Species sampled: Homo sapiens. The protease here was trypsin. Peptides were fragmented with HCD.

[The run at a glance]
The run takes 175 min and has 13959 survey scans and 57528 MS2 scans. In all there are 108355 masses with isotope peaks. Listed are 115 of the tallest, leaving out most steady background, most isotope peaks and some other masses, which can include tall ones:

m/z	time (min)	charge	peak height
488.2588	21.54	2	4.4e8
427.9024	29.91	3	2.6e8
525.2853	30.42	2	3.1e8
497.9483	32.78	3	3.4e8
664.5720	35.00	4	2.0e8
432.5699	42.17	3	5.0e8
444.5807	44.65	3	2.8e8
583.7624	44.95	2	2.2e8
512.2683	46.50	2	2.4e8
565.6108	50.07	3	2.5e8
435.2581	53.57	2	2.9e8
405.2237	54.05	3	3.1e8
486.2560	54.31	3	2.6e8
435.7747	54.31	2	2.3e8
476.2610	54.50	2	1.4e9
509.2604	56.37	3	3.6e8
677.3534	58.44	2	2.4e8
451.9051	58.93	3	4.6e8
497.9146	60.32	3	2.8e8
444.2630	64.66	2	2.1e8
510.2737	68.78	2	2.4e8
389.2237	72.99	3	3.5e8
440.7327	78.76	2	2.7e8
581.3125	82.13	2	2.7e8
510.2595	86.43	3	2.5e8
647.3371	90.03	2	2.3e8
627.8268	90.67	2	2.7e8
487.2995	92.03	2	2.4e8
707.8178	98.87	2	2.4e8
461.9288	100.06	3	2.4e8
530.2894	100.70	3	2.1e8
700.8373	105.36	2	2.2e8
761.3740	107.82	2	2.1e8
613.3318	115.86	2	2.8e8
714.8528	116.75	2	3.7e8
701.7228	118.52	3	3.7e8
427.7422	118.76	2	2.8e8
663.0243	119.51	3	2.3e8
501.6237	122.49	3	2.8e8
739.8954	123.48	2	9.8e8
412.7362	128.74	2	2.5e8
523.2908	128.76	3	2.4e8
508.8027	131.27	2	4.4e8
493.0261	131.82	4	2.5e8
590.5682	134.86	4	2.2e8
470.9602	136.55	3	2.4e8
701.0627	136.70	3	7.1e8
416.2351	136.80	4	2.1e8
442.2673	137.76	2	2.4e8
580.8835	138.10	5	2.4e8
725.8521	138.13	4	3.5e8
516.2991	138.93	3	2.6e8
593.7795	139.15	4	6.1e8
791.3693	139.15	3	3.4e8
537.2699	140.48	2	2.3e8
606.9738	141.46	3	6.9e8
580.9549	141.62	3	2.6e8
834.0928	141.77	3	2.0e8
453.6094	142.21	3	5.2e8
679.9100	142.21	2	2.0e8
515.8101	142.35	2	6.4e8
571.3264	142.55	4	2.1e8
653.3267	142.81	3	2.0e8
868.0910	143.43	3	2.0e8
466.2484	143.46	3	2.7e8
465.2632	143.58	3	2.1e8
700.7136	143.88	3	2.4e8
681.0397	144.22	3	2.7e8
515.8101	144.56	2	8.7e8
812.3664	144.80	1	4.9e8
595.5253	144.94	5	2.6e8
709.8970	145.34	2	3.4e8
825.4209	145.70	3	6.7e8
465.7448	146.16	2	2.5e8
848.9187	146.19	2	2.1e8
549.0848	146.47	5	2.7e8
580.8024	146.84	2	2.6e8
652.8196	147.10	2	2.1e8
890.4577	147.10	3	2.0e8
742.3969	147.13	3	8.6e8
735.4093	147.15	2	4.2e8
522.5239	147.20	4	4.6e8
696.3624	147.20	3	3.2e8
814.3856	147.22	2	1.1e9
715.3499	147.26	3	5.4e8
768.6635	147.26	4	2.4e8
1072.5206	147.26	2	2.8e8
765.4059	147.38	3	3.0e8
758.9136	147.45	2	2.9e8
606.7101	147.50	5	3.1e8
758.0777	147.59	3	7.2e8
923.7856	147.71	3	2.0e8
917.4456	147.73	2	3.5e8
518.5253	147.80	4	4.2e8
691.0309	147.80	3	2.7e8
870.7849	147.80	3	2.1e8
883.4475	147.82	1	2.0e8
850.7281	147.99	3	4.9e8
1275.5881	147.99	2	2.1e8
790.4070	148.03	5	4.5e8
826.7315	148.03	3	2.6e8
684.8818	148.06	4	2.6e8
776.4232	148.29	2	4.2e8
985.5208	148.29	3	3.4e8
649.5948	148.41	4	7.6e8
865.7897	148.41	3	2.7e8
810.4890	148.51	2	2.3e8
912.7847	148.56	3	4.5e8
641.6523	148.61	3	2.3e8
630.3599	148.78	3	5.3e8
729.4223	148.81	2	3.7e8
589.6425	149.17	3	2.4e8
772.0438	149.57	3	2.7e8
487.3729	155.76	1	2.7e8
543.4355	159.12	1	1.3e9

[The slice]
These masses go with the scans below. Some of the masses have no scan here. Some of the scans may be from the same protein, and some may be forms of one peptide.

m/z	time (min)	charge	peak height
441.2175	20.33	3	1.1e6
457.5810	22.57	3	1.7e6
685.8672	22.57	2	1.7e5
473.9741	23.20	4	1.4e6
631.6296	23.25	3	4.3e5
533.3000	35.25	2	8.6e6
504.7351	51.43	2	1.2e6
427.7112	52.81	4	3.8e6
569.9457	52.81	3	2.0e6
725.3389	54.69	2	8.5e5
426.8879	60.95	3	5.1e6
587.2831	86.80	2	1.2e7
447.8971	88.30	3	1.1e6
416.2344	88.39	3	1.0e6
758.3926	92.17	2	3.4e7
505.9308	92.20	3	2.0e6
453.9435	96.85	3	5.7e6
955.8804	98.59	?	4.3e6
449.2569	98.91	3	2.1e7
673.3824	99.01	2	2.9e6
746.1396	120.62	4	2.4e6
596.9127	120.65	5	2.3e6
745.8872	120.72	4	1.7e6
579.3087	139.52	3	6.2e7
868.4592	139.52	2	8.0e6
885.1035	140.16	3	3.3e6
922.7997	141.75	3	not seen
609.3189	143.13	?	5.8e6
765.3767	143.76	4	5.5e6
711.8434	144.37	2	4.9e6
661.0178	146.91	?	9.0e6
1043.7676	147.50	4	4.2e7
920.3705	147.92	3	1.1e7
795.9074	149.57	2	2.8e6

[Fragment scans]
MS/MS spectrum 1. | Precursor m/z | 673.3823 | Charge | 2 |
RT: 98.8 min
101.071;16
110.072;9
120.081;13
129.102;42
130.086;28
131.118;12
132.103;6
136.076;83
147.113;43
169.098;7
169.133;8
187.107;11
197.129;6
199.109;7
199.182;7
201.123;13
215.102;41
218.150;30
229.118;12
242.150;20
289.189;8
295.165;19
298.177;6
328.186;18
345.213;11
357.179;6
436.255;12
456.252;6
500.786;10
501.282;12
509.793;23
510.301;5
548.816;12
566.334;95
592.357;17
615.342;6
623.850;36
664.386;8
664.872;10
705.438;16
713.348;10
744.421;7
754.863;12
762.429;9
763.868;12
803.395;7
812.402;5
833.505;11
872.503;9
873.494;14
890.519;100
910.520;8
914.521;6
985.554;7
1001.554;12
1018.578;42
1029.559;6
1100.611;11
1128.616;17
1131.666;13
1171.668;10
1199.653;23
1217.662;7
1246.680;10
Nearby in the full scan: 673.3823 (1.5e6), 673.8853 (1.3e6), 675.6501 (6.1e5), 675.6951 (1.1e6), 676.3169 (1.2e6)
Matched peaks:
101.07	immonium Q
120.08	immonium F
129.10	y1-H2O
130.09	y1-NH3
147.11	y1
187.11	a2
201.12	y2-NH3
215.10	b2
218.15	y2
229.12	int. DL
242.15	int. LQ
289.19	y3
328.19	b3
357.18	int. DLQ
436.26	y4
501.28	y9-NH3^2+
509.79	y9^2+
566.33	y10^2+
592.36	y5
623.85	y11^2+
664.87	precursor-NH3^2+
705.44	y6
833.51	y7
873.49	y8-NH3
890.52	y8
1001.55	y9-NH3
1018.58	y9
1128.62	b10
1131.67	y10
1199.65	b11
1246.68	y11
Assignment: VDLQGQLRFAAK (0.99)
From: Carnitine O-acetyltransferase (CRAT, P43155)

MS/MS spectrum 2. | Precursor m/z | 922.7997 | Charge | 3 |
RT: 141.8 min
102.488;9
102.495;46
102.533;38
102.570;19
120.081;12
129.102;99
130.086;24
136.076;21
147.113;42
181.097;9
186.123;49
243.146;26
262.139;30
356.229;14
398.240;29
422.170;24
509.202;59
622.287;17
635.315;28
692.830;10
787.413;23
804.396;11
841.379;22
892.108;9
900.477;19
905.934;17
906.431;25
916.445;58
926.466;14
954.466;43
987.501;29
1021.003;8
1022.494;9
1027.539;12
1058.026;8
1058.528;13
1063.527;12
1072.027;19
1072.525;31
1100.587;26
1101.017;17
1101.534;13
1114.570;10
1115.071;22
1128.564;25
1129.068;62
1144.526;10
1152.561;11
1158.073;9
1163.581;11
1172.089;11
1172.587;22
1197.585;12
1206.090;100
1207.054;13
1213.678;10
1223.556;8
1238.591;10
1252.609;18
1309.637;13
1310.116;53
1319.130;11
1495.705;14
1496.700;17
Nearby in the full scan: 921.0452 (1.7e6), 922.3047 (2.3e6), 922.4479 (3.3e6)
Matched peaks:
129.10	y1-H2O
130.09	y1-NH3
136.08	immonium Y
147.11	y1
243.15	int. GGK
356.23	b4
398.24	y4
900.48	y8
987.50	y9
1021.00	y17^2+
1100.59	y10
1101.02	y18^2+
1206.09	y20^2+
1213.68	y11
Assignment: LGGKPLC(cam)MNQYYQILSSC(cam)RVPGPK (0.90)
From: Carnitine O-acetyltransferase (CRAT, P43155)

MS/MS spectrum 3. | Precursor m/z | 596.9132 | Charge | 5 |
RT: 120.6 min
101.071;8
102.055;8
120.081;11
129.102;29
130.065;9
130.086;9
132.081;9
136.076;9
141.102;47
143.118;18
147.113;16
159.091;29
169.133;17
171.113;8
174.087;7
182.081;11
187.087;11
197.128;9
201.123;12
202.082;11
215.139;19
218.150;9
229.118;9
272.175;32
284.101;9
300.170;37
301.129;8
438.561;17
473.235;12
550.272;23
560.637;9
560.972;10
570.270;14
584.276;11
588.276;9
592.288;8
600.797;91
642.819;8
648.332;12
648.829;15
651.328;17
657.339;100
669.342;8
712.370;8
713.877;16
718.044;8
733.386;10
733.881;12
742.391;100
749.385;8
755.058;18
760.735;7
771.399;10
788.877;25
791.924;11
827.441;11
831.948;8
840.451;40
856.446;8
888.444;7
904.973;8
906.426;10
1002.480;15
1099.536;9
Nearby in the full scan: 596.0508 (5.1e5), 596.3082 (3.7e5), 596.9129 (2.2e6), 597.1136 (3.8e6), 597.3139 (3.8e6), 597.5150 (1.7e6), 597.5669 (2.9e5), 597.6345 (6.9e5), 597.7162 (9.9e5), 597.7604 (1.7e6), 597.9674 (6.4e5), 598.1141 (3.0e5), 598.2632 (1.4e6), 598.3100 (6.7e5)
Matched peaks:
101.07	immonium Q
102.06	immonium E
129.10	y1-H2O
130.09	y1-NH3
143.12	int. GI-CO
147.11	y1
159.09	immonium W
169.13	int. PV-CO
171.11	int. GI
174.09	int. NS-CO
197.13	int. PV
201.12	y2-NH3
202.08	int. NS
215.14	int. LT
218.15	y2
272.18	a2
300.17	b2
301.13	int. WN
438.56	y11^3+
473.24	int. TNKE
550.27	y9^2+
560.64	y15^3+
560.97	y15^3+ 13C
570.27	b5-H2O
588.28	b5
592.29	y10-NH3^2+
600.80	y10^2+
642.82	b11-NH3^2+
648.33	y11-H2O^2+
648.83	y11-NH3^2+
651.33	b11^2+
657.34	y11^2+
713.88	y12^2+
718.04	y19^3+
733.39	y13-H2O^2+
733.88	y13-NH3^2+
742.39	y13^2+
749.39	b13^2+
760.74	y20^3+
791.92	y14^2+
827.44	y22^3+
840.45	y15^2+
856.45	y23^3+
904.97	y16^2+
1099.54	y9
Assignment: IWNSSLQTNKEPVGILTSNHRNSWAK (0.99)
From: Carnitine O-acetyltransferase (CRAT, P43155)

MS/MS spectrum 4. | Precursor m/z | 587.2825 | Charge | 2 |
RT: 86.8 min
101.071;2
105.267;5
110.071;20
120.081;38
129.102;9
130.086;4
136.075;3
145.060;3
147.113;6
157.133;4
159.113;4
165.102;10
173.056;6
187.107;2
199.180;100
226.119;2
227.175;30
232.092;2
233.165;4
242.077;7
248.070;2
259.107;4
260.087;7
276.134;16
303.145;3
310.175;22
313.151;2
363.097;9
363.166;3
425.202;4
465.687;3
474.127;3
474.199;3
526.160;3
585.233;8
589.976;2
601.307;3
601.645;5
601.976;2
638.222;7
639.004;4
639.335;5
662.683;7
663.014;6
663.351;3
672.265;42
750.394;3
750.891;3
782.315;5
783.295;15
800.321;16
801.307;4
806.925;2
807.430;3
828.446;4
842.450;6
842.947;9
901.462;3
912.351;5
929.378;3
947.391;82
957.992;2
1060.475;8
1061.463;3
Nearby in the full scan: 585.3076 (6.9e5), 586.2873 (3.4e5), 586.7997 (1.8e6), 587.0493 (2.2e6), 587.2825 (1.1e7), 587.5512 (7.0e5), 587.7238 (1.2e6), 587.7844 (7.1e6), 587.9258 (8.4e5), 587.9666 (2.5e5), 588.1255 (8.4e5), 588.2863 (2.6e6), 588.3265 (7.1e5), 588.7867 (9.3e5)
Matched peaks:
101.07	immonium Q
120.08	immonium F
129.10	y1-H2O
130.09	y1-NH3
136.08	immonium Y
147.11	y1
199.18	a2
227.18	b2
248.07	int. SC(cam)
276.13	int. FQ
310.18	y2
363.10	int. SC(cam)D
363.17	int. FQS
425.20	y3
465.69	y7-NH3^2+
474.20	y7^2+
526.16	int. SC(cam)DY
585.23	y4
672.27	y5
782.32	y6-H2O
783.30	y6-NH3
800.32	y6
929.38	y7-H2O
947.39	y7
1060.48	y8
Assignment: LIFQSC(cam)DYK (0.99)
From: Ankyrin repeat and sterile alpha motif domain-containing protein 1B (ANKS1B, Q7Z6G8)

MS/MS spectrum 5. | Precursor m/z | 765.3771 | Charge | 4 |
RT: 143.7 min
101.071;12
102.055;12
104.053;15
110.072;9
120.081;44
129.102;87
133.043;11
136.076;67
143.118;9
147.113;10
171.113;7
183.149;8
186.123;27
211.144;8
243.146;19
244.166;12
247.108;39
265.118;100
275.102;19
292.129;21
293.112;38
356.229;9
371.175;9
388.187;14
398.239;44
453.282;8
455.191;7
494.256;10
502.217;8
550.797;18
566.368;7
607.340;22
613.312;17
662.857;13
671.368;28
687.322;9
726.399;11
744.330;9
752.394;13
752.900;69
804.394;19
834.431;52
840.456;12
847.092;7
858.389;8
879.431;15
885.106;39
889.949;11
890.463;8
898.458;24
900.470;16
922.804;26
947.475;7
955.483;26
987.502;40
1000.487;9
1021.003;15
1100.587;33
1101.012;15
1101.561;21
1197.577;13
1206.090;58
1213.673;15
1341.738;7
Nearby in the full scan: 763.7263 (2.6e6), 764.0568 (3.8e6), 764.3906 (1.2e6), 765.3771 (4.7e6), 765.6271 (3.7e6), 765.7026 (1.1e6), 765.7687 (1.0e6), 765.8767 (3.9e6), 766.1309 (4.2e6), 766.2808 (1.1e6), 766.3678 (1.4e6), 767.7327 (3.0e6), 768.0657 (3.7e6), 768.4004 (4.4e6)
Against scan 2, this peptide measures about 292.10 Da heavier. Shared peaks include that scan's y4, y8, y9, y10, y11, y17^2+, y18^2+ and y20^2+.
Matched peaks:
101.07	immonium Q
102.06	a1
104.05	immonium M
129.10	y1-H2O
133.04	immonium C(cam)
136.08	immonium Y
143.12	int. LG-CO
147.11	y1
171.11	int. LG
183.15	int. PL-CO
186.12	int. GK
211.14	int. PL
243.15	int. GGK
244.17	y2
265.12	a2
275.10	b2-H2O
292.13	int. QY
293.11	b2
356.23	int. LGGK
371.18	int. PLC(cam)
388.19	b3-H2O
398.24	y4
455.19	int. QYY
494.26	y9^2+
502.22	int. PLC(cam)M
550.80	y10^2+
607.34	y11^2+
662.86	y12-NH3^2+
671.37	y12^2+
687.32	b12-H2O^2+
752.90	y13^2+
804.39	y20^3+
834.43	y14^2+
840.46	b8-H2O
847.09	y21^3+
885.11	y23^3+
889.95	y15-NH3^2+
898.46	y15^2+
900.47	y8
922.80	y24^3+
955.48	y16^2+
987.50	y9
1000.49	b9-H2O
1021.00	y17^2+
1100.59	y10
1101.01	y18^2+
1197.58	y20-NH3^2+
1206.09	y20^2+
1213.67	y11
1341.74	y12
Assignment: EYLGGKPLC(cam)MNQYYQILSSC(cam)RVPGPK (0.99)
From: Carnitine O-acetyltransferase (CRAT, P43155)

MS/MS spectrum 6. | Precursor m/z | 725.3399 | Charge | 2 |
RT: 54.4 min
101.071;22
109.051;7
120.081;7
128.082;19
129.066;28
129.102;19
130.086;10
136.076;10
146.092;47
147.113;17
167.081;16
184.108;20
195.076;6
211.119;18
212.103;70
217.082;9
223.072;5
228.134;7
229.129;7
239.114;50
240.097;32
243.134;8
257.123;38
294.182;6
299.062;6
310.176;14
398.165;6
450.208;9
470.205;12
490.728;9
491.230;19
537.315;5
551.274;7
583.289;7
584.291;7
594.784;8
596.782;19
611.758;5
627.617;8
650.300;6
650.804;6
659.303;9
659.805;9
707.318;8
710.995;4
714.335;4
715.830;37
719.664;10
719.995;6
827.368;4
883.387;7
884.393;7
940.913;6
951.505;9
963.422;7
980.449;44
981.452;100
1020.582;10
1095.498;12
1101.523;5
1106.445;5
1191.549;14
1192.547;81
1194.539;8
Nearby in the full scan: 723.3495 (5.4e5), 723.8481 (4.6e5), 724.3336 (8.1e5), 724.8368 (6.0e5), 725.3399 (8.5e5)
Matched peaks: no assignments
Assignment: unknown

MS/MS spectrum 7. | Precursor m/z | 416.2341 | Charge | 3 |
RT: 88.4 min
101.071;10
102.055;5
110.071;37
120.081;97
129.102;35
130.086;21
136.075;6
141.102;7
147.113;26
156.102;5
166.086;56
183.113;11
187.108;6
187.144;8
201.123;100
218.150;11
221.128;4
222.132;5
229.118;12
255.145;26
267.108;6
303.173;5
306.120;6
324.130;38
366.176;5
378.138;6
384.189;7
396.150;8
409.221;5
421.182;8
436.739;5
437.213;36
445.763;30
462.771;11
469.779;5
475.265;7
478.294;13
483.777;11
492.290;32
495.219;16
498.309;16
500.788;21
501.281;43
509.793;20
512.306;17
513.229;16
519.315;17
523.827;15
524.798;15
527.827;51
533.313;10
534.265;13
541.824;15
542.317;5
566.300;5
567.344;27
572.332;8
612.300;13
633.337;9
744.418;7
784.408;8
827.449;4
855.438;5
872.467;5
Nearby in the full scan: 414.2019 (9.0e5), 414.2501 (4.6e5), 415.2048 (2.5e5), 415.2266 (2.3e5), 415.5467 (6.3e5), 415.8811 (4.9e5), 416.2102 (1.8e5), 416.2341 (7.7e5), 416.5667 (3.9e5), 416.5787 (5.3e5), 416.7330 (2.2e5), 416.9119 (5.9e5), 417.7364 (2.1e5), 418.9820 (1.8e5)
Compared with scan 1, this peptide measures about 99.07 Da lighter. The peaks in common include that scan's y1, y2 and y9^2+. Moved by the same mass: that scan's b3 to 229.12 (b2 here).
Matched peaks:
101.07	immonium Q
120.08	immonium F
129.10	y1-H2O
130.09	y1-NH3
147.11	y1
201.12	a2
218.15	y2
229.12	b2
445.76	y8^2+
501.28	y9-NH3^2+
509.79	y9^2+
Assignment: DLQGQLRFAAK (0.70)
From: Carnitine O-acetyltransferase (CRAT, P43155), if the peptide is right

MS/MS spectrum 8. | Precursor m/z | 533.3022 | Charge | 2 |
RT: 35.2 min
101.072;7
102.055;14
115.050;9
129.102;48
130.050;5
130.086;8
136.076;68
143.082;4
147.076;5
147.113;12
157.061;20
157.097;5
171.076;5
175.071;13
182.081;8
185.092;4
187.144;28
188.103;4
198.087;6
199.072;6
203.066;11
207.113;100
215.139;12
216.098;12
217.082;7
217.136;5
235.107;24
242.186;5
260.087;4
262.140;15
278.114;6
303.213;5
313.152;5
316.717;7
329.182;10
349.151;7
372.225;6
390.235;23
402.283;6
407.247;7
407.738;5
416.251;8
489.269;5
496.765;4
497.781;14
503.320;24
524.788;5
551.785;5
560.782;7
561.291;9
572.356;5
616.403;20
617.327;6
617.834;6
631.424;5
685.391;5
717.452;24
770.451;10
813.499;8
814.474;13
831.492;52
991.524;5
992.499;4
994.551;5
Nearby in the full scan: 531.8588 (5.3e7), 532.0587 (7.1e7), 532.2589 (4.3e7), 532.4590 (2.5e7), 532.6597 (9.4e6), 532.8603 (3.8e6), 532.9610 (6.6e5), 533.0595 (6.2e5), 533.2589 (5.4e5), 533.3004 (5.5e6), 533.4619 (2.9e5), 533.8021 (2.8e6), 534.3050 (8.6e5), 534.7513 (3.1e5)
Matched peaks:
129.10	y1-H2O
130.09	y1-NH3
136.08	immonium Y
147.11	y1
187.14	int. TL-CO
188.10	int. NT-CO
198.09	int. NT-H2O
207.11	a2
215.14	int. TL
216.10	int. NT
235.11	b2
242.19	int. IK
262.14	y2
278.11	int. YN
329.18	int. NTL
349.15	b3
372.23	y3-H2O
390.24	y3
407.25	y7-H2O^2+
407.74	y7-NH3^2+
416.25	y7^2+
489.27	y8-NH3^2+
497.78	y8^2+
503.32	y4
524.79	precursor-NH3^2+
616.40	y5
717.45	y6
814.47	y7-NH3
831.49	y7
994.55	y8
Assignment: AYNTLIKDK (0.99)
From: Carnitine O-acetyltransferase (CRAT, P43155)

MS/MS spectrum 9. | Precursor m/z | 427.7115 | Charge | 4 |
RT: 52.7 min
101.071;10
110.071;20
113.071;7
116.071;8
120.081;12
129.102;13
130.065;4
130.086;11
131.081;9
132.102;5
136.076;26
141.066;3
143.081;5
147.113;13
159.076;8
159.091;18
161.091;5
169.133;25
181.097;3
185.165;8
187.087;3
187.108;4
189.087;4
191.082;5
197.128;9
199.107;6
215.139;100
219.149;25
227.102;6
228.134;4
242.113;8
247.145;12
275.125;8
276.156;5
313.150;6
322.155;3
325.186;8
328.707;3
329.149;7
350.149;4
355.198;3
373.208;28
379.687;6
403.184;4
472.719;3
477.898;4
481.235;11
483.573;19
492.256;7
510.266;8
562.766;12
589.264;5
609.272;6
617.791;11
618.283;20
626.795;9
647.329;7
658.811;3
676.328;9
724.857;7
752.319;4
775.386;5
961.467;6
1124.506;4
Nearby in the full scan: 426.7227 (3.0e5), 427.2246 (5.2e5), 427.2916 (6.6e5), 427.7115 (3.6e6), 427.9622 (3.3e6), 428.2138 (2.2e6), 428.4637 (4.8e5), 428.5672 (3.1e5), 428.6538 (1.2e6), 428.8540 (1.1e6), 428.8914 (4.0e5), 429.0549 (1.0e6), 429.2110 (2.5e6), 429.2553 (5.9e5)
Matched peaks:
101.07	immonium Q
110.07	immonium H
129.10	y1-H2O
130.09	y1-NH3
131.08	a2
136.08	immonium Y
141.07	b2-H2O
147.11	y1
159.08	b2
159.09	immonium W
161.09	int. ST-CO
169.13	int. PV-CO
181.10	int. TP-H2O
187.11	y3^2+
189.09	int. ST
197.13	int. PV
199.11	int. TP
227.10	int. PE
228.13	int. VQ
242.11	b3-H2O
275.13	int. HH
276.16	y2
322.16	int. YW-CO
325.19	int. PVQ
350.15	int. YW
355.20	y3-H2O
373.21	y3
379.69	y6-NH3^2+
403.18	int. QHH
472.72	y7-NH3^2+
481.24	y7^2+
483.57	y11^3+
492.26	y4-H2O
510.27	y4
562.77	y8^2+
589.26	int. WQHH
617.79	y9-H2O^2+
618.28	y9-NH3^2+
626.80	y9^2+
647.33	y5
676.33	y10^2+
724.86	y11^2+
775.39	y6
961.47	y7
Assignment: ASTPVQYWQHHPEK (0.99)
From: Ankyrin repeat and sterile alpha motif domain-containing protein 1B (ANKS1B, Q7Z6G8)

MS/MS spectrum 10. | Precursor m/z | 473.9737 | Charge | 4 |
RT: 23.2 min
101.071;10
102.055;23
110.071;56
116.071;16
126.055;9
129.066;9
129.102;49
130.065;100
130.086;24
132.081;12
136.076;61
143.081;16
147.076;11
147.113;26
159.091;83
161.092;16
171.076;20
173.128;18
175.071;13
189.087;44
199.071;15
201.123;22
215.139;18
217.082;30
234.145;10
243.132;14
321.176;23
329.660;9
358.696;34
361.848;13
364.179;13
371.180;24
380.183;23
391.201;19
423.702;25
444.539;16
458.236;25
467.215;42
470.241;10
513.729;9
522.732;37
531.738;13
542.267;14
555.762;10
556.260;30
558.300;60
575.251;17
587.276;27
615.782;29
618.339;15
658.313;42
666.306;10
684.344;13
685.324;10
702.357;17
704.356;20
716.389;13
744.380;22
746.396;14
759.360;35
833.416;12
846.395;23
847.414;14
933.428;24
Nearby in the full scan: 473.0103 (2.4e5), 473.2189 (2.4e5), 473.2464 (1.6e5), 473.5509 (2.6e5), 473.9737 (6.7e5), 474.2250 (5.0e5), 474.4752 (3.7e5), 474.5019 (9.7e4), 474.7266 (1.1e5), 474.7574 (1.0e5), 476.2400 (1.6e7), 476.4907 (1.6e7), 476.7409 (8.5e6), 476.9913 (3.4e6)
Matched peaks:
102.06	immonium E
110.07	immonium H
129.10	y1-H2O
130.09	y1-NH3
147.08	int. SS-CO
147.11	y1
159.09	immonium W
161.09	y3^2+
171.08	b2-H2O
175.07	int. SS
189.09	b2
199.07	int. SE-H2O
217.08	int. SE
234.15	y2
321.18	y3
329.66	y6^2+
364.18	b6-NH3^2+
371.18	y7-H2O^2+
380.18	y7^2+
423.70	y8^2+
458.24	y4
467.22	y9^2+
522.73	y10-H2O^2+
531.74	y10^2+
558.30	b5
575.25	y11^2+
587.28	y5
658.31	y6
744.38	b6
759.36	y7
846.40	y8
933.43	y9
Assignment: TSRVNWSESSTAEHSSK (0.99)
From: Ankyrin repeat and sterile alpha motif domain-containing protein 1B (ANKS1B, Q7Z6G8)

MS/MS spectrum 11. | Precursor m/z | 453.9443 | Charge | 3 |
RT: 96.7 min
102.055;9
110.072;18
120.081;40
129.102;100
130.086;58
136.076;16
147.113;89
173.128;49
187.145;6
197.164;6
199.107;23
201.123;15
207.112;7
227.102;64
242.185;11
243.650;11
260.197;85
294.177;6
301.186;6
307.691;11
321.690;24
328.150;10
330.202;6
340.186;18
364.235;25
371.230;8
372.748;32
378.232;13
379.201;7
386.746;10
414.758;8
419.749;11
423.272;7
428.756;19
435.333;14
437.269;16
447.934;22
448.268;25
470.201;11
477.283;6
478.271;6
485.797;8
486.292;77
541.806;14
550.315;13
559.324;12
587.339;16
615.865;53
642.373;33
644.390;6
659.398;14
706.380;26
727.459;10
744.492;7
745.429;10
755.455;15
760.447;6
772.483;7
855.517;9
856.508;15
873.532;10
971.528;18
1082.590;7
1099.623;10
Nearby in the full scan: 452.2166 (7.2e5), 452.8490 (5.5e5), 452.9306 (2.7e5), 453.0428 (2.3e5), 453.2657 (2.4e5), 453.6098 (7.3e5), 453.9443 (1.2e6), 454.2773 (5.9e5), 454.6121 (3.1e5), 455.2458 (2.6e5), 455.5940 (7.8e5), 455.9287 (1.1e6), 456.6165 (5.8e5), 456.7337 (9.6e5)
Matched peaks:
102.06	immonium E
120.08	immonium F
129.10	y1-H2O
130.09	y1-NH3
147.11	y1
199.11	int. TP
227.10	int. PE
242.19	b2
243.65	y4^2+
260.20	y2
294.18	y5^2+
321.69	b5-NH3^2+
328.15	int. TPE
330.20	b5^2+
340.19	int. PEI
371.23	y3-H2O
378.23	b6-NH3^2+
386.75	b6^2+
428.76	b7-NH3^2+
437.27	b7^2+
447.93	precursor-NH3^3+
448.27	precursor-NH3^3+ 13C
477.28	b8-NH3^2+
485.80	b8^2+
486.29	y4
541.81	b9-NH3^2+
550.32	b9^2+
559.32	y9^2+
587.34	y5
615.87	y10^2+
642.37	b5-NH3
659.40	b5
744.49	a6
755.46	b6-NH3
772.48	b6
855.52	b7-H2O
856.51	b7-NH3
873.53	b7
1082.59	b9-NH3
1099.62	b9
Assignment: KLRFNITPEIK via the M+1 peak (0.99)
From: Carnitine O-acetyltransferase (CRAT, P43155)

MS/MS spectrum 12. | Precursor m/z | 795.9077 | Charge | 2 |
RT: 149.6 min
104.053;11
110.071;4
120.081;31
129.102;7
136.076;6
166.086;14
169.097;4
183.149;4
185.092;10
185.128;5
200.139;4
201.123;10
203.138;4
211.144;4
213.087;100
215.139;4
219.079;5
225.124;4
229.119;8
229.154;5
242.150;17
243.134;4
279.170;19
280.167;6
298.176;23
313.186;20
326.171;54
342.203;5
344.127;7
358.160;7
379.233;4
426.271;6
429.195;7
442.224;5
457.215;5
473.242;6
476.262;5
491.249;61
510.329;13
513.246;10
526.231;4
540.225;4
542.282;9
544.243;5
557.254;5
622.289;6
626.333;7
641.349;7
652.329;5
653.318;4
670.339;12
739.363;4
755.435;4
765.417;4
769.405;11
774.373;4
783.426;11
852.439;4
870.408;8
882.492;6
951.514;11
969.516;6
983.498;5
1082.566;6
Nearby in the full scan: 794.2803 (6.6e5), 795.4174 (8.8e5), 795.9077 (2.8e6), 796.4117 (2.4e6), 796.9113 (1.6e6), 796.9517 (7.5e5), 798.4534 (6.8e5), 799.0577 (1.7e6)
Matched peaks:
104.05	immonium M
120.08	immonium F
166.09	y1
225.12	b2-NH3
242.15	b2
279.17	y2
313.19	b3
326.17	int. PDI
344.13	int. MPD
358.16	int. IED
426.27	b4
429.20	int. AIED
473.24	y4-H2O
491.25	y4
622.29	y5
652.33	b6-H2O
653.32	b6-NH3
670.34	b6
765.42	b7-H2O
783.43	b7
882.49	b8
951.51	b9-H2O
969.52	b9
Assignment: LQAIEDLVSMPDIF (0.99)
From: Carnitine O-acetyltransferase (CRAT, P43155)

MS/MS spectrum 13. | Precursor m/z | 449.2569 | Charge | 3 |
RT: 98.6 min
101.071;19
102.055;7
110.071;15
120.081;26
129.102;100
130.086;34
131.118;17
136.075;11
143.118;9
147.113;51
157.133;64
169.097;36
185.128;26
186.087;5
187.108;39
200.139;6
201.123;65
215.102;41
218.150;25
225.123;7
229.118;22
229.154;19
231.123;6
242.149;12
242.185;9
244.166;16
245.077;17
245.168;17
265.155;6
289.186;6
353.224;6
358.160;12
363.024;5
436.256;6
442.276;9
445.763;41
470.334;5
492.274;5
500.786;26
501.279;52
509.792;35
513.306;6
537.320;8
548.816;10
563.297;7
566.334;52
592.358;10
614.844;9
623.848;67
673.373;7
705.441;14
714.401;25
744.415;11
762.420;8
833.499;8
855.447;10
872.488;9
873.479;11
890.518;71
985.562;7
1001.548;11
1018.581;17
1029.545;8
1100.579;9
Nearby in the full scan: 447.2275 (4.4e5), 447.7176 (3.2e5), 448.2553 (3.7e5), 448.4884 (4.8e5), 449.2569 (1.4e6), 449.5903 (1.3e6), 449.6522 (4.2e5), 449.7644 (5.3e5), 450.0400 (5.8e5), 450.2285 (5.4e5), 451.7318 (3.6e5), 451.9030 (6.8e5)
The same neutral mass as scan 1, in a different charge state and at about the same time. Recurring here: scan 1's y5, y6, y7, y8, y9, y9^2+, y10^2+ and y11^2+.
Matched peaks:
101.07	immonium Q
120.08	immonium F
129.10	y1-H2O
130.09	y1-NH3
147.11	y1
186.09	int. QG
187.11	a2
200.14	y2-H2O
201.12	y2-NH3
215.10	b2
218.15	y2
229.12	int. DL
242.15	int. LQ
289.19	y3
353.22	y6^2+
436.26	y4
445.76	y8^2+
501.28	y9-NH3^2+
509.79	y9^2+
566.33	y10^2+
592.36	y5
614.84	y11-H2O^2+
623.85	y11^2+
705.44	y6
833.50	y7
890.52	y8
1001.55	y9-NH3
1018.58	y9
Assignment: VDLQGQLRFAAK (0.99)
From: Carnitine O-acetyltransferase (CRAT, P43155)

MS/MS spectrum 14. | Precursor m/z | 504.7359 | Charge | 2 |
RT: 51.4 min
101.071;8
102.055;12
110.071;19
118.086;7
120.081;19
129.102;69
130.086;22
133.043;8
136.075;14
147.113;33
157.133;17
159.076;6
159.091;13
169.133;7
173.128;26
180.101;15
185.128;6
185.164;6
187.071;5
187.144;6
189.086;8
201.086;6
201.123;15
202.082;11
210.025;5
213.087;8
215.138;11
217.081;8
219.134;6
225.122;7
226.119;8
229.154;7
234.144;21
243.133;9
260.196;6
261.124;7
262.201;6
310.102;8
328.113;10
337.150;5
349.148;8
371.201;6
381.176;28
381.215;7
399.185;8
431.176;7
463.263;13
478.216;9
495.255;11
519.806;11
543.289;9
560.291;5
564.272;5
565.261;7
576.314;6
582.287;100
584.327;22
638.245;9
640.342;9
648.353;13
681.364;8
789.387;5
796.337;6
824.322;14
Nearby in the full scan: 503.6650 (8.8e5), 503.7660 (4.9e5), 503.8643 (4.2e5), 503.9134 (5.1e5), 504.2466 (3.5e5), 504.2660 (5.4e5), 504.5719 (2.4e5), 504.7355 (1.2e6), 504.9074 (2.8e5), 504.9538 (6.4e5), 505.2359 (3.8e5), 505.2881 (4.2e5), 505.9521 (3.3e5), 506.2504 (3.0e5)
Matched peaks:
101.07	immonium Q
120.08	immonium F
129.10	y1-H2O
130.09	y1-NH3
147.11	y1
234.14	y2
310.10	b3-H2O
328.11	b3
349.15	int. SNF
381.22	y3
495.26	y4
564.27	y5-H2O
565.26	y5-NH3
582.29	y5
Assignment: (pyro)-QDTVSNFSK (0.99)
From: Carnitine O-acetyltransferase (CRAT, P43155)

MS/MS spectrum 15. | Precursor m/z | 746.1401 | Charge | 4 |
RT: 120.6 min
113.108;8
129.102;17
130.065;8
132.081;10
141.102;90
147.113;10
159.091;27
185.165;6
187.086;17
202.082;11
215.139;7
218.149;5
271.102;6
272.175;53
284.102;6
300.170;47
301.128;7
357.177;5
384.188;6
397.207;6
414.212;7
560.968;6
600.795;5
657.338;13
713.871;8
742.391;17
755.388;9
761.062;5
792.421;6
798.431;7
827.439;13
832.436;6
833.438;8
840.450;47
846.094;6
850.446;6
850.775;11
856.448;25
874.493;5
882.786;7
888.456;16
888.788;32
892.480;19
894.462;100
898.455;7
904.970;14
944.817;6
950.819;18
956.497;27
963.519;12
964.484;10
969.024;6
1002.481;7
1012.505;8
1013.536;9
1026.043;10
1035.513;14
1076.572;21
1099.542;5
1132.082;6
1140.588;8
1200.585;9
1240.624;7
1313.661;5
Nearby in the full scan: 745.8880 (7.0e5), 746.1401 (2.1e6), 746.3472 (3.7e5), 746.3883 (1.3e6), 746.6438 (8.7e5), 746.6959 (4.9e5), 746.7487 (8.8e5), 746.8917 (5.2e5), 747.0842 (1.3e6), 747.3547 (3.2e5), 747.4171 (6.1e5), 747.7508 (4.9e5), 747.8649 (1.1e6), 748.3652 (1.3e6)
Matched peaks:
129.10	y1-H2O
147.11	y1
159.09	immonium W
202.08	int. NS
215.14	int. LT
218.15	y2
272.18	a2
300.17	b2
301.13	int. WN
414.21	b3
600.80	y10^2+
657.34	y11^2+
713.87	y12^2+
742.39	y13^2+
798.43	y21^3+
827.44	y22^3+
840.45	y15^2+
856.45	y23^3+
894.46	y24^3+
898.46	y7
904.97	y16^2+
956.50	y25^3+
969.02	y17^2+
1012.51	y8
1026.04	y18^2+
1076.57	y19^2+
1099.54	y9
1132.08	y20-NH3^2+
1140.59	y20^2+
1200.59	y10
1313.66	y11
Assignment: IWNSSLQTNKEPVGILTSNHRNSWAK via the M+1 peak (0.99)
From: Carnitine O-acetyltransferase (CRAT, P43155)

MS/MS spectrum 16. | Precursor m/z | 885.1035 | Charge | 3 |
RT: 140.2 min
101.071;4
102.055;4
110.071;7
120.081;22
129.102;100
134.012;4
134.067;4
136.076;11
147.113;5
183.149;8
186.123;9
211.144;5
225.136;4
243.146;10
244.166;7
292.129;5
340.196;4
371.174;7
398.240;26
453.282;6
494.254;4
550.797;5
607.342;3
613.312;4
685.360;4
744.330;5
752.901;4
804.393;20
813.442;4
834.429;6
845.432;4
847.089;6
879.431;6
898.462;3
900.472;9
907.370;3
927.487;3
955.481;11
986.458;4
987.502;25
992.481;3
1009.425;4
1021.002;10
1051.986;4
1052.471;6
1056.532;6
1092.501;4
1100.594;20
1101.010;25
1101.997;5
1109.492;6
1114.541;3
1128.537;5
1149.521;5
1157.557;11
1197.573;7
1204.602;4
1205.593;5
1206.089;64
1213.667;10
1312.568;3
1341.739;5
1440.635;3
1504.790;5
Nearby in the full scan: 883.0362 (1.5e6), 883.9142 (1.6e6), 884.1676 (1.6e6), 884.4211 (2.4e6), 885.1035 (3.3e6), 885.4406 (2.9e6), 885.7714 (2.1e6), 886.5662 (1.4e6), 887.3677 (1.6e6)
Compared with scan 2, this peptide measures about 113.09 Da lighter. The peaks in common include that scan's y4, y8, y9, y10, y11, y17^2+, y18^2+ and y20^2+. Moved by the same mass: that scan's b4 to 243.15 (b3 here).
Matched peaks:
101.07	immonium Q
129.10	y1-H2O
136.08	immonium Y
147.11	y1
183.15	int. PL-CO
186.12	int. GK
211.14	int. PL
225.14	b3-H2O
243.15	b3
244.17	y2
292.13	int. QY
340.20	b4
371.17	int. PLC(cam)
398.24	y4
453.28	b5
494.25	y9^2+
550.80	y10^2+
607.34	y11^2+
613.31	b6
752.90	y13^2+
804.39	y20^3+
813.44	y7
834.43	y14^2+
847.09	y21^3+
879.43	precursor-NH3^3+
898.46	y15^2+
900.47	y8
955.48	y16^2+
986.46	b9
987.50	y9
1021.00	y17^2+
1092.50	y18-NH3^2+
1100.59	y10
1101.01	y18^2+
1128.54	b19^2+
1149.52	b10
1157.56	y19^2+
1197.57	y20-NH3^2+
1206.09	y20^2+
1213.67	y11
1312.57	b11
1341.74	y12
1440.64	b12
1504.79	y13
Assignment: GGKPLC(cam)MNQYYQILSSC(cam)RVPGPK (0.99)
From: Carnitine O-acetyltransferase (CRAT, P43155)

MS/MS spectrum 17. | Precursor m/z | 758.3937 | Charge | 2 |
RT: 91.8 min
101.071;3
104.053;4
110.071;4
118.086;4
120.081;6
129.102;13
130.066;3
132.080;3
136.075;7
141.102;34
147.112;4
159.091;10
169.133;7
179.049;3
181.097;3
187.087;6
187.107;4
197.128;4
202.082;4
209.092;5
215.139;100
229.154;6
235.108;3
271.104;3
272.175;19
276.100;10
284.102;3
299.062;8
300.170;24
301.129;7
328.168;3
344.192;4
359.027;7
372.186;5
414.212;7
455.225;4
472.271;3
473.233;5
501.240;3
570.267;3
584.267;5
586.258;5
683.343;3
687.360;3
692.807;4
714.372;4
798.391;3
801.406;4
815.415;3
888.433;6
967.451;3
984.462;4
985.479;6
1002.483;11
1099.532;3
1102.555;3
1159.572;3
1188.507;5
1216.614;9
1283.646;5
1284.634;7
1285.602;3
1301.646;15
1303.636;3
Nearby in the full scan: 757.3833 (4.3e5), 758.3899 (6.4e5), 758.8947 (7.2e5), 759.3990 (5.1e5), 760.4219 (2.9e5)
Matched peaks:
101.07	immonium Q
118.09	y1
159.09	immonium W
197.13	y2-H2O
202.08	int. NS
215.14	y2
272.18	a2
300.17	b2
301.13	int. WN
344.19	y6^2+
372.19	int. NKE
414.21	b3
472.27	y4
473.23	int. TNKE
501.24	b4
570.27	b5-H2O
683.34	b6-H2O
687.36	y6
798.39	y7-NH3
815.42	y7
1102.56	y10
1216.61	y11
1283.65	b11-H2O
1284.63	b11-NH3
1301.65	b11
Assignment: IWNSSLQTNKEPV (0.99)
From: Carnitine O-acetyltransferase (CRAT, P43155)

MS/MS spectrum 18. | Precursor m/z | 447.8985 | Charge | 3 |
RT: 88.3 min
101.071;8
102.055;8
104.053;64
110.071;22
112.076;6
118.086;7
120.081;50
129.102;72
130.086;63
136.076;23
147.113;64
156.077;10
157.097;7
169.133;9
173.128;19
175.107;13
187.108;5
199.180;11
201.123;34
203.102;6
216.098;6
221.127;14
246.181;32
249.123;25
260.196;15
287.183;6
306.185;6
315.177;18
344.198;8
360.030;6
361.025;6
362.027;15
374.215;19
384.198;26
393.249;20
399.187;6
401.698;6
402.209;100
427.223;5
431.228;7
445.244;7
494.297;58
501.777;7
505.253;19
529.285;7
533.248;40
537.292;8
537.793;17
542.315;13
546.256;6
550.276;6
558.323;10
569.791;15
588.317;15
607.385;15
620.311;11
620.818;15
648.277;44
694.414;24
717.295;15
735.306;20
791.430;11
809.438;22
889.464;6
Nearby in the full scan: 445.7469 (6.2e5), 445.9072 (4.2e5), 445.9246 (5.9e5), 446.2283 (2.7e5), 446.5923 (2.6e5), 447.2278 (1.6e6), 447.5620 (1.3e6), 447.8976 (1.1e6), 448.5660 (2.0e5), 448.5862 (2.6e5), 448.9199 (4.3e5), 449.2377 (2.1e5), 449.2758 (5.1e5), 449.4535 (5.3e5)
Matched peaks:
104.05	immonium M
120.08	immonium F
129.10	y1-H2O
130.09	y1-NH3
147.11	y1
173.13	int. SL-CO
201.12	int. SL
221.13	int. TF-CO
246.18	y2
249.12	int. TF
287.18	a3
315.18	b3
374.22	a4
384.20	b4-H2O
393.25	y3
402.21	b4
494.30	y4
505.25	y9-H2O^2+
533.25	b5
607.39	y5
648.28	b6
694.41	y6
717.30	b7-H2O
735.31	b7
791.43	y7-H2O
809.44	y7
Assignment: RSASMDSLTFVK (0.99)
From: Carnitine O-acetyltransferase (CRAT, P43155)

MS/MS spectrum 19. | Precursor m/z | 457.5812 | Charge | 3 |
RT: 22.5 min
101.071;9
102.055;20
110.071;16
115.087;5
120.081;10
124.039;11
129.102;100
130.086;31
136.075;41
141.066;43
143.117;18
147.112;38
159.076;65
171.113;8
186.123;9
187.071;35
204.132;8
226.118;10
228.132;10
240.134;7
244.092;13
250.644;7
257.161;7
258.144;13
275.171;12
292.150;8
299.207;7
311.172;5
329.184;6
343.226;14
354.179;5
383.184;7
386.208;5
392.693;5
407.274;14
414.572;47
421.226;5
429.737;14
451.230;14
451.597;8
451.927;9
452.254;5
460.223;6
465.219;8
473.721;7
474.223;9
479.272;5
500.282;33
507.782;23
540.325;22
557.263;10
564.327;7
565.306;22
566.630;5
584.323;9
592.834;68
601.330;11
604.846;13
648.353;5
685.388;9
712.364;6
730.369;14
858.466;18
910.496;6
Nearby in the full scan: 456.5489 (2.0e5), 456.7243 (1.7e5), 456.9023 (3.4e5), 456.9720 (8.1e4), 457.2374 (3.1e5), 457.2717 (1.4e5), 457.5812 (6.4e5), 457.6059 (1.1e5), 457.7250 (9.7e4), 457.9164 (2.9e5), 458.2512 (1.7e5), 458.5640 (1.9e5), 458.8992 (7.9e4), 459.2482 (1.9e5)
Matched peaks:
101.07	immonium Q
102.06	immonium E
129.10	y1-H2O
130.09	y1-NH3
143.12	int. GL-CO
147.11	y1
159.08	a2
171.11	int. GL
187.07	b2
226.12	int. PQ
228.13	int. GLG
244.09	b3
250.64	y4^2+
257.16	y2-H2O
258.14	y2-NH3
275.17	y2
354.18	int. PQQ
421.23	y7-NH3^2+
429.74	y7^2+
479.27	y8^2+
500.28	y4
507.78	y9^2+
564.33	y10^2+
584.32	y11-NH3^2+
592.83	y11^2+
601.33	y5
648.35	y12-H2O^2+
712.36	y6-H2O
730.37	y6
858.47	y7
Assignment: GEGLGVKETPQQK (0.99)
From: Dynactin subunit 2 (DCTN2, Q13561)

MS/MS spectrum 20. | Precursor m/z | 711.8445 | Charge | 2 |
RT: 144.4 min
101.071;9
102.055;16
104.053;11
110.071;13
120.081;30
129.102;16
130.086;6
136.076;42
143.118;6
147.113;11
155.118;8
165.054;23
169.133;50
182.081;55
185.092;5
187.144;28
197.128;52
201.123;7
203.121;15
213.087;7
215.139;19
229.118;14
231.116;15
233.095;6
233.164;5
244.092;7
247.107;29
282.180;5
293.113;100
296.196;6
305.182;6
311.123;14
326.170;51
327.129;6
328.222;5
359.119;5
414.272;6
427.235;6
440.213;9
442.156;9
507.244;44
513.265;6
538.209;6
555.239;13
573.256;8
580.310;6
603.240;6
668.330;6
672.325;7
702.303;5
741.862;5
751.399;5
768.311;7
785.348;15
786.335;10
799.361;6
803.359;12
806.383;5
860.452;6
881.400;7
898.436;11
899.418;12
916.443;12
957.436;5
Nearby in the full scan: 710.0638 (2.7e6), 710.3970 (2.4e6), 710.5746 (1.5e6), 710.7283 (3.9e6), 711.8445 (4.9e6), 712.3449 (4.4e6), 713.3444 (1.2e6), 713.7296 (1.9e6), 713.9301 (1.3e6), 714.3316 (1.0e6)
Matched peaks:
102.06	immonium E
104.05	immonium M
136.08	immonium Y
182.08	y1
203.12	a2
231.12	b2
293.11	y2-H2O
311.12	y2
326.17	int. PVE
359.12	int. DNE
507.24	y4
785.35	b7-H2O
786.34	b7-NH3
803.36	b7
898.44	b8-H2O
899.42	b8-NH3
916.44	b8
Assignment: VMIDNETLPVEY (0.99)
From: Carnitine O-acetyltransferase (CRAT, P43155)

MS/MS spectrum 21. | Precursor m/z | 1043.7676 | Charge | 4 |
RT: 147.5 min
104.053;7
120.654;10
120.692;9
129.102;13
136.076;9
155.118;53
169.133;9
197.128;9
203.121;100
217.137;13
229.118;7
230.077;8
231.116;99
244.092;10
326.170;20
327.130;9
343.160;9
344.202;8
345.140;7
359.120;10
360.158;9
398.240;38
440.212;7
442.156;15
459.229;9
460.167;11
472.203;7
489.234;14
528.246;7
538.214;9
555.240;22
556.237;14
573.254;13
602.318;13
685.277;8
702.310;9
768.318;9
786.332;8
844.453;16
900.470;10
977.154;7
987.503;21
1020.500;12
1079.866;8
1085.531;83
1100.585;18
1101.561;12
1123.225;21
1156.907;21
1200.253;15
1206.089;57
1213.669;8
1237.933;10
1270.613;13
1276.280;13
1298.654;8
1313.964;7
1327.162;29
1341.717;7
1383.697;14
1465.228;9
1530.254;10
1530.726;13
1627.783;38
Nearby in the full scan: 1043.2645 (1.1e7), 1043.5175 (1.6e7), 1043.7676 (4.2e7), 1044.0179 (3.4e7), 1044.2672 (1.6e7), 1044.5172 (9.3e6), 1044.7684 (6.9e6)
Matched peaks:
104.05	immonium M
129.10	y1-H2O
136.08	immonium Y
169.13	int. PV-CO
197.13	int. PV
203.12	a2
229.12	int. ID
230.08	int. DN
231.12	b2
244.09	int. NE
326.17	int. PVE
327.13	int. NET-H2O
343.16	int. IDN
344.20	b3
345.14	int. NET
359.12	int. DNE
360.16	int. MID
398.24	y4
459.23	b4
460.17	int. DNET
472.20	int. IDNE
489.23	int. PVEY
556.24	b5-NH3
602.32	int. PVEYL
685.28	b6-NH3
702.31	b6
786.33	b7-NH3
900.47	y8
977.15	y25^3+
987.50	y9
1085.53	y28^3+
1100.59	y10
1123.23	y29^3+
1156.91	y30^3+
1206.09	y20^2+
1213.67	y11
1237.93	y32^3+
1276.28	y33^3+
1298.65	y22^2+
1313.96	y34^3+
1327.16	y23^2+
1341.72	y12
1383.70	y24^2+
1465.23	y25^2+
1627.78	y28^2+
Assignment: VMIDNETLPVEYLGGKPLC(cam)MNQYYQILSSC(cam)RVPGPK via the M+2 peak (0.85)
From: Carnitine O-acetyltransferase (CRAT, P43155)

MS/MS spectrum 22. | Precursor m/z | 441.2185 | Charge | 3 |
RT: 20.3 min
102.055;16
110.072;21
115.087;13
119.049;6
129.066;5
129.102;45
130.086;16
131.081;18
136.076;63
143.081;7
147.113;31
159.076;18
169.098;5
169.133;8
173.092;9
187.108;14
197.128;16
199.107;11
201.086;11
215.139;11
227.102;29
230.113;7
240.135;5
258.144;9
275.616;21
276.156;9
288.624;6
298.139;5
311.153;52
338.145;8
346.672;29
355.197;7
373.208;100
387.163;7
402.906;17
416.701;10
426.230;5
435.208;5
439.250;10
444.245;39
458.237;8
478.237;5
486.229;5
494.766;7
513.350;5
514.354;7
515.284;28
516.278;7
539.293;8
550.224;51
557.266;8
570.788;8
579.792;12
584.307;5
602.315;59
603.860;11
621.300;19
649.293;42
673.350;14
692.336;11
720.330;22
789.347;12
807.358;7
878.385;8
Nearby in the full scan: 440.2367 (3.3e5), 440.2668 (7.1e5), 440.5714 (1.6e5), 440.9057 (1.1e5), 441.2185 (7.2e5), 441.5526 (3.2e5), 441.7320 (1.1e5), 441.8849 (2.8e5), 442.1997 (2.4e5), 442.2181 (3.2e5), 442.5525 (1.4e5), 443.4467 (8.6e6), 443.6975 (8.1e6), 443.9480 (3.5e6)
Matched peaks:
102.06	immonium E
115.09	int. AA-CO
129.10	y1-H2O
130.09	y1-NH3
131.08	int. AS-CO
136.08	immonium Y
143.08	int. AA
147.11	y1
159.08	int. AS
169.10	int. AP
187.11	y3^2+
199.11	int. PE-CO
227.10	int. PE
230.11	int. ASA
240.14	int. AAP
258.14	y5^2+
275.62	b4^2+
276.16	y2
298.14	int. APE
355.20	y3-H2O
373.21	y3
387.16	int. DRD
426.23	y4-H2O
444.25	y4
486.23	int. DRDV
515.28	y5
550.22	b4
570.79	y11-H2O^2+
579.79	y11^2+
584.31	y6-H2O
602.32	y6
621.30	a5
649.29	b5
673.35	y7
692.34	a6
720.33	b6
789.35	b7-H2O
807.36	b7
Assignment: YDRDVASAAPEK (0.99)
From: Polymerase delta-interacting protein 2 (POLDIP2, Q9Y2S7)

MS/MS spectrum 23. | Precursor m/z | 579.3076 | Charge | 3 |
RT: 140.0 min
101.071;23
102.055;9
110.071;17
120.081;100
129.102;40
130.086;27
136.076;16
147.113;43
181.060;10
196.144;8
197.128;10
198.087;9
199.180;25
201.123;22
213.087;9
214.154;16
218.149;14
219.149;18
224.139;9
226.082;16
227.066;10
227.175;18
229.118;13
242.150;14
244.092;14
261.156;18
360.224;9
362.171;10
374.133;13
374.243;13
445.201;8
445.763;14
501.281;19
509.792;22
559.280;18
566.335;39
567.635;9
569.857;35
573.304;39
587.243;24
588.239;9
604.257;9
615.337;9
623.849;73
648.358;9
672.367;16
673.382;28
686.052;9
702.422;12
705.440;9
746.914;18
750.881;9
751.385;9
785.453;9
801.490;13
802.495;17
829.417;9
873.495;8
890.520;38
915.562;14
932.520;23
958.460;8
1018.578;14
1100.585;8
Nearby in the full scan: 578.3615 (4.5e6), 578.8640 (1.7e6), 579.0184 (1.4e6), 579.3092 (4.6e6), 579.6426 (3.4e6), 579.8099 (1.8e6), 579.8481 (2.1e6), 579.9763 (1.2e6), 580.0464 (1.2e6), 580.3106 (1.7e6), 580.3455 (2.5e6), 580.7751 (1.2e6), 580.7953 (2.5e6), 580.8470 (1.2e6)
Compared with scan 1, the neutral mass is about 390.15 Da heavier. Shared peaks include that scan's y1, y2, y6, y8, y9, y9^2+, y10^2+ and y11^2+.
Matched peaks:
101.07	a1
120.08	immonium F
129.10	y1-H2O
130.09	y1-NH3
147.11	y1
201.12	y2-NH3
214.15	int. LQ-CO
218.15	y2
226.08	b2-H2O
227.07	b2-NH3
229.12	int. DL
242.15	int. LQ
244.09	b2
362.17	int. DFV
374.13	b3-NH3
445.76	y8^2+
501.28	y9-NH3^2+
509.79	y9^2+
566.34	y10^2+
573.30	precursor-H2O^3+
587.24	b5-H2O
615.34	y11-NH3^2+
623.85	y11^2+
673.38	y12^2+
705.44	y6
746.91	y13^2+
750.88	b13-H2O^2+
751.39	b13-H2O^2+ 13C
873.50	y8-NH3
890.52	y8
1018.58	y9
Assignment: QDFVDLQGQLRFAAK (0.99)
From: Carnitine O-acetyltransferase (CRAT, P43155)
Probably co-isolated: IIFIIGGPGSGK [z=2] - b2 227.18, b3 374.24, y7 559.28, y8 672.37, y9 785.45, y10 932.52

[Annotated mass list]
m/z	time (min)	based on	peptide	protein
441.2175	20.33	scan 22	YDRDVASAAPEK	POLDIP2
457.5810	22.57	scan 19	GEGLGVKETPQQK	DCTN2
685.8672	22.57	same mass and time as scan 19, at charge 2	GEGLGVKETPQQK	DCTN2
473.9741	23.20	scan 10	TSRVNWSESSTAEHSSK	ANKS1B
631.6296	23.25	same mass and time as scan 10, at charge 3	TSRVNWSESSTAEHSSK	ANKS1B
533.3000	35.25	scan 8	AYNTLIKDK	CRAT
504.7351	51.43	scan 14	(pyro)-QDTVSNFSK	CRAT
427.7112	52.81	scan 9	ASTPVQYWQHHPEK	ANKS1B
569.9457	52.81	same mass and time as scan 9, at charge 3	ASTPVQYWQHHPEK	ANKS1B
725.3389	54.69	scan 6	unknown	-
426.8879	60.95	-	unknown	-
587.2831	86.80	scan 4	LIFQSC(cam)DYK	ANKS1B
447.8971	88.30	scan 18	RSASMDSLTFVK	CRAT
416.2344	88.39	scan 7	DLQGQLRFAAK (uncertain)	CRAT, if the peptide is right
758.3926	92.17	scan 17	IWNSSLQTNKEPV	CRAT
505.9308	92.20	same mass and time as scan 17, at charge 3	IWNSSLQTNKEPV	CRAT
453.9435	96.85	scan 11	KLRFNITPEIK via the M+1 peak	CRAT
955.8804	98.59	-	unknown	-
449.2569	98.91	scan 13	VDLQGQLRFAAK	CRAT
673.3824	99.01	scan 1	VDLQGQLRFAAK	CRAT
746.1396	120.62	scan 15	IWNSSLQTNKEPVGILTSNHRNSWAK via the M+1 peak	CRAT
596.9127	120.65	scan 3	IWNSSLQTNKEPVGILTSNHRNSWAK	CRAT
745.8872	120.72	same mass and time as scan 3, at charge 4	IWNSSLQTNKEPVGILTSNHRNSWAK	CRAT
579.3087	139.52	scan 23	QDFVDLQGQLRFAAK	CRAT
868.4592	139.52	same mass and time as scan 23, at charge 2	QDFVDLQGQLRFAAK	CRAT
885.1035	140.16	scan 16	GGKPLC(cam)MNQYYQILSSC(cam)RVPGPK	CRAT
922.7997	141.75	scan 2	LGGKPLC(cam)MNQYYQILSSC(cam)RVPGPK	CRAT
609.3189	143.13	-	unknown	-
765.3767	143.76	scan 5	EYLGGKPLC(cam)MNQYYQILSSC(cam)RVPGPK	CRAT
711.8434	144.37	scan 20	VMIDNETLPVEY	CRAT
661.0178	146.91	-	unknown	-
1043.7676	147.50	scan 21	VMIDNETLPVEYLGGKPLC(cam)MNQYYQILSSC(cam)RVPGPK via the M+2 peak	CRAT
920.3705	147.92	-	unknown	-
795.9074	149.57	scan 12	LQAIEDLVSMPDIF	CRAT

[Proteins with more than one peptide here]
- Scans 1, 2, 3, 5, 8, 11, 12, 13, 14, 15, 16, 17, 18, 20, 21 and 23: 14 peptides of Carnitine O-acetyltransferase (CRAT, P43155). These scans cover residues 127-141, 151-195, 236-270, 380-390, 469-480 and 525-538 of its 626 residues. Scan 7 may belong here too.
- Scans 4, 9 and 10: 3 peptides of Ankyrin repeat and sterile alpha motif domain-containing protein 1B (ANKS1B, Q7Z6G8). These scans cover residues 751-767 and 1041-1063 of its 1248 residues.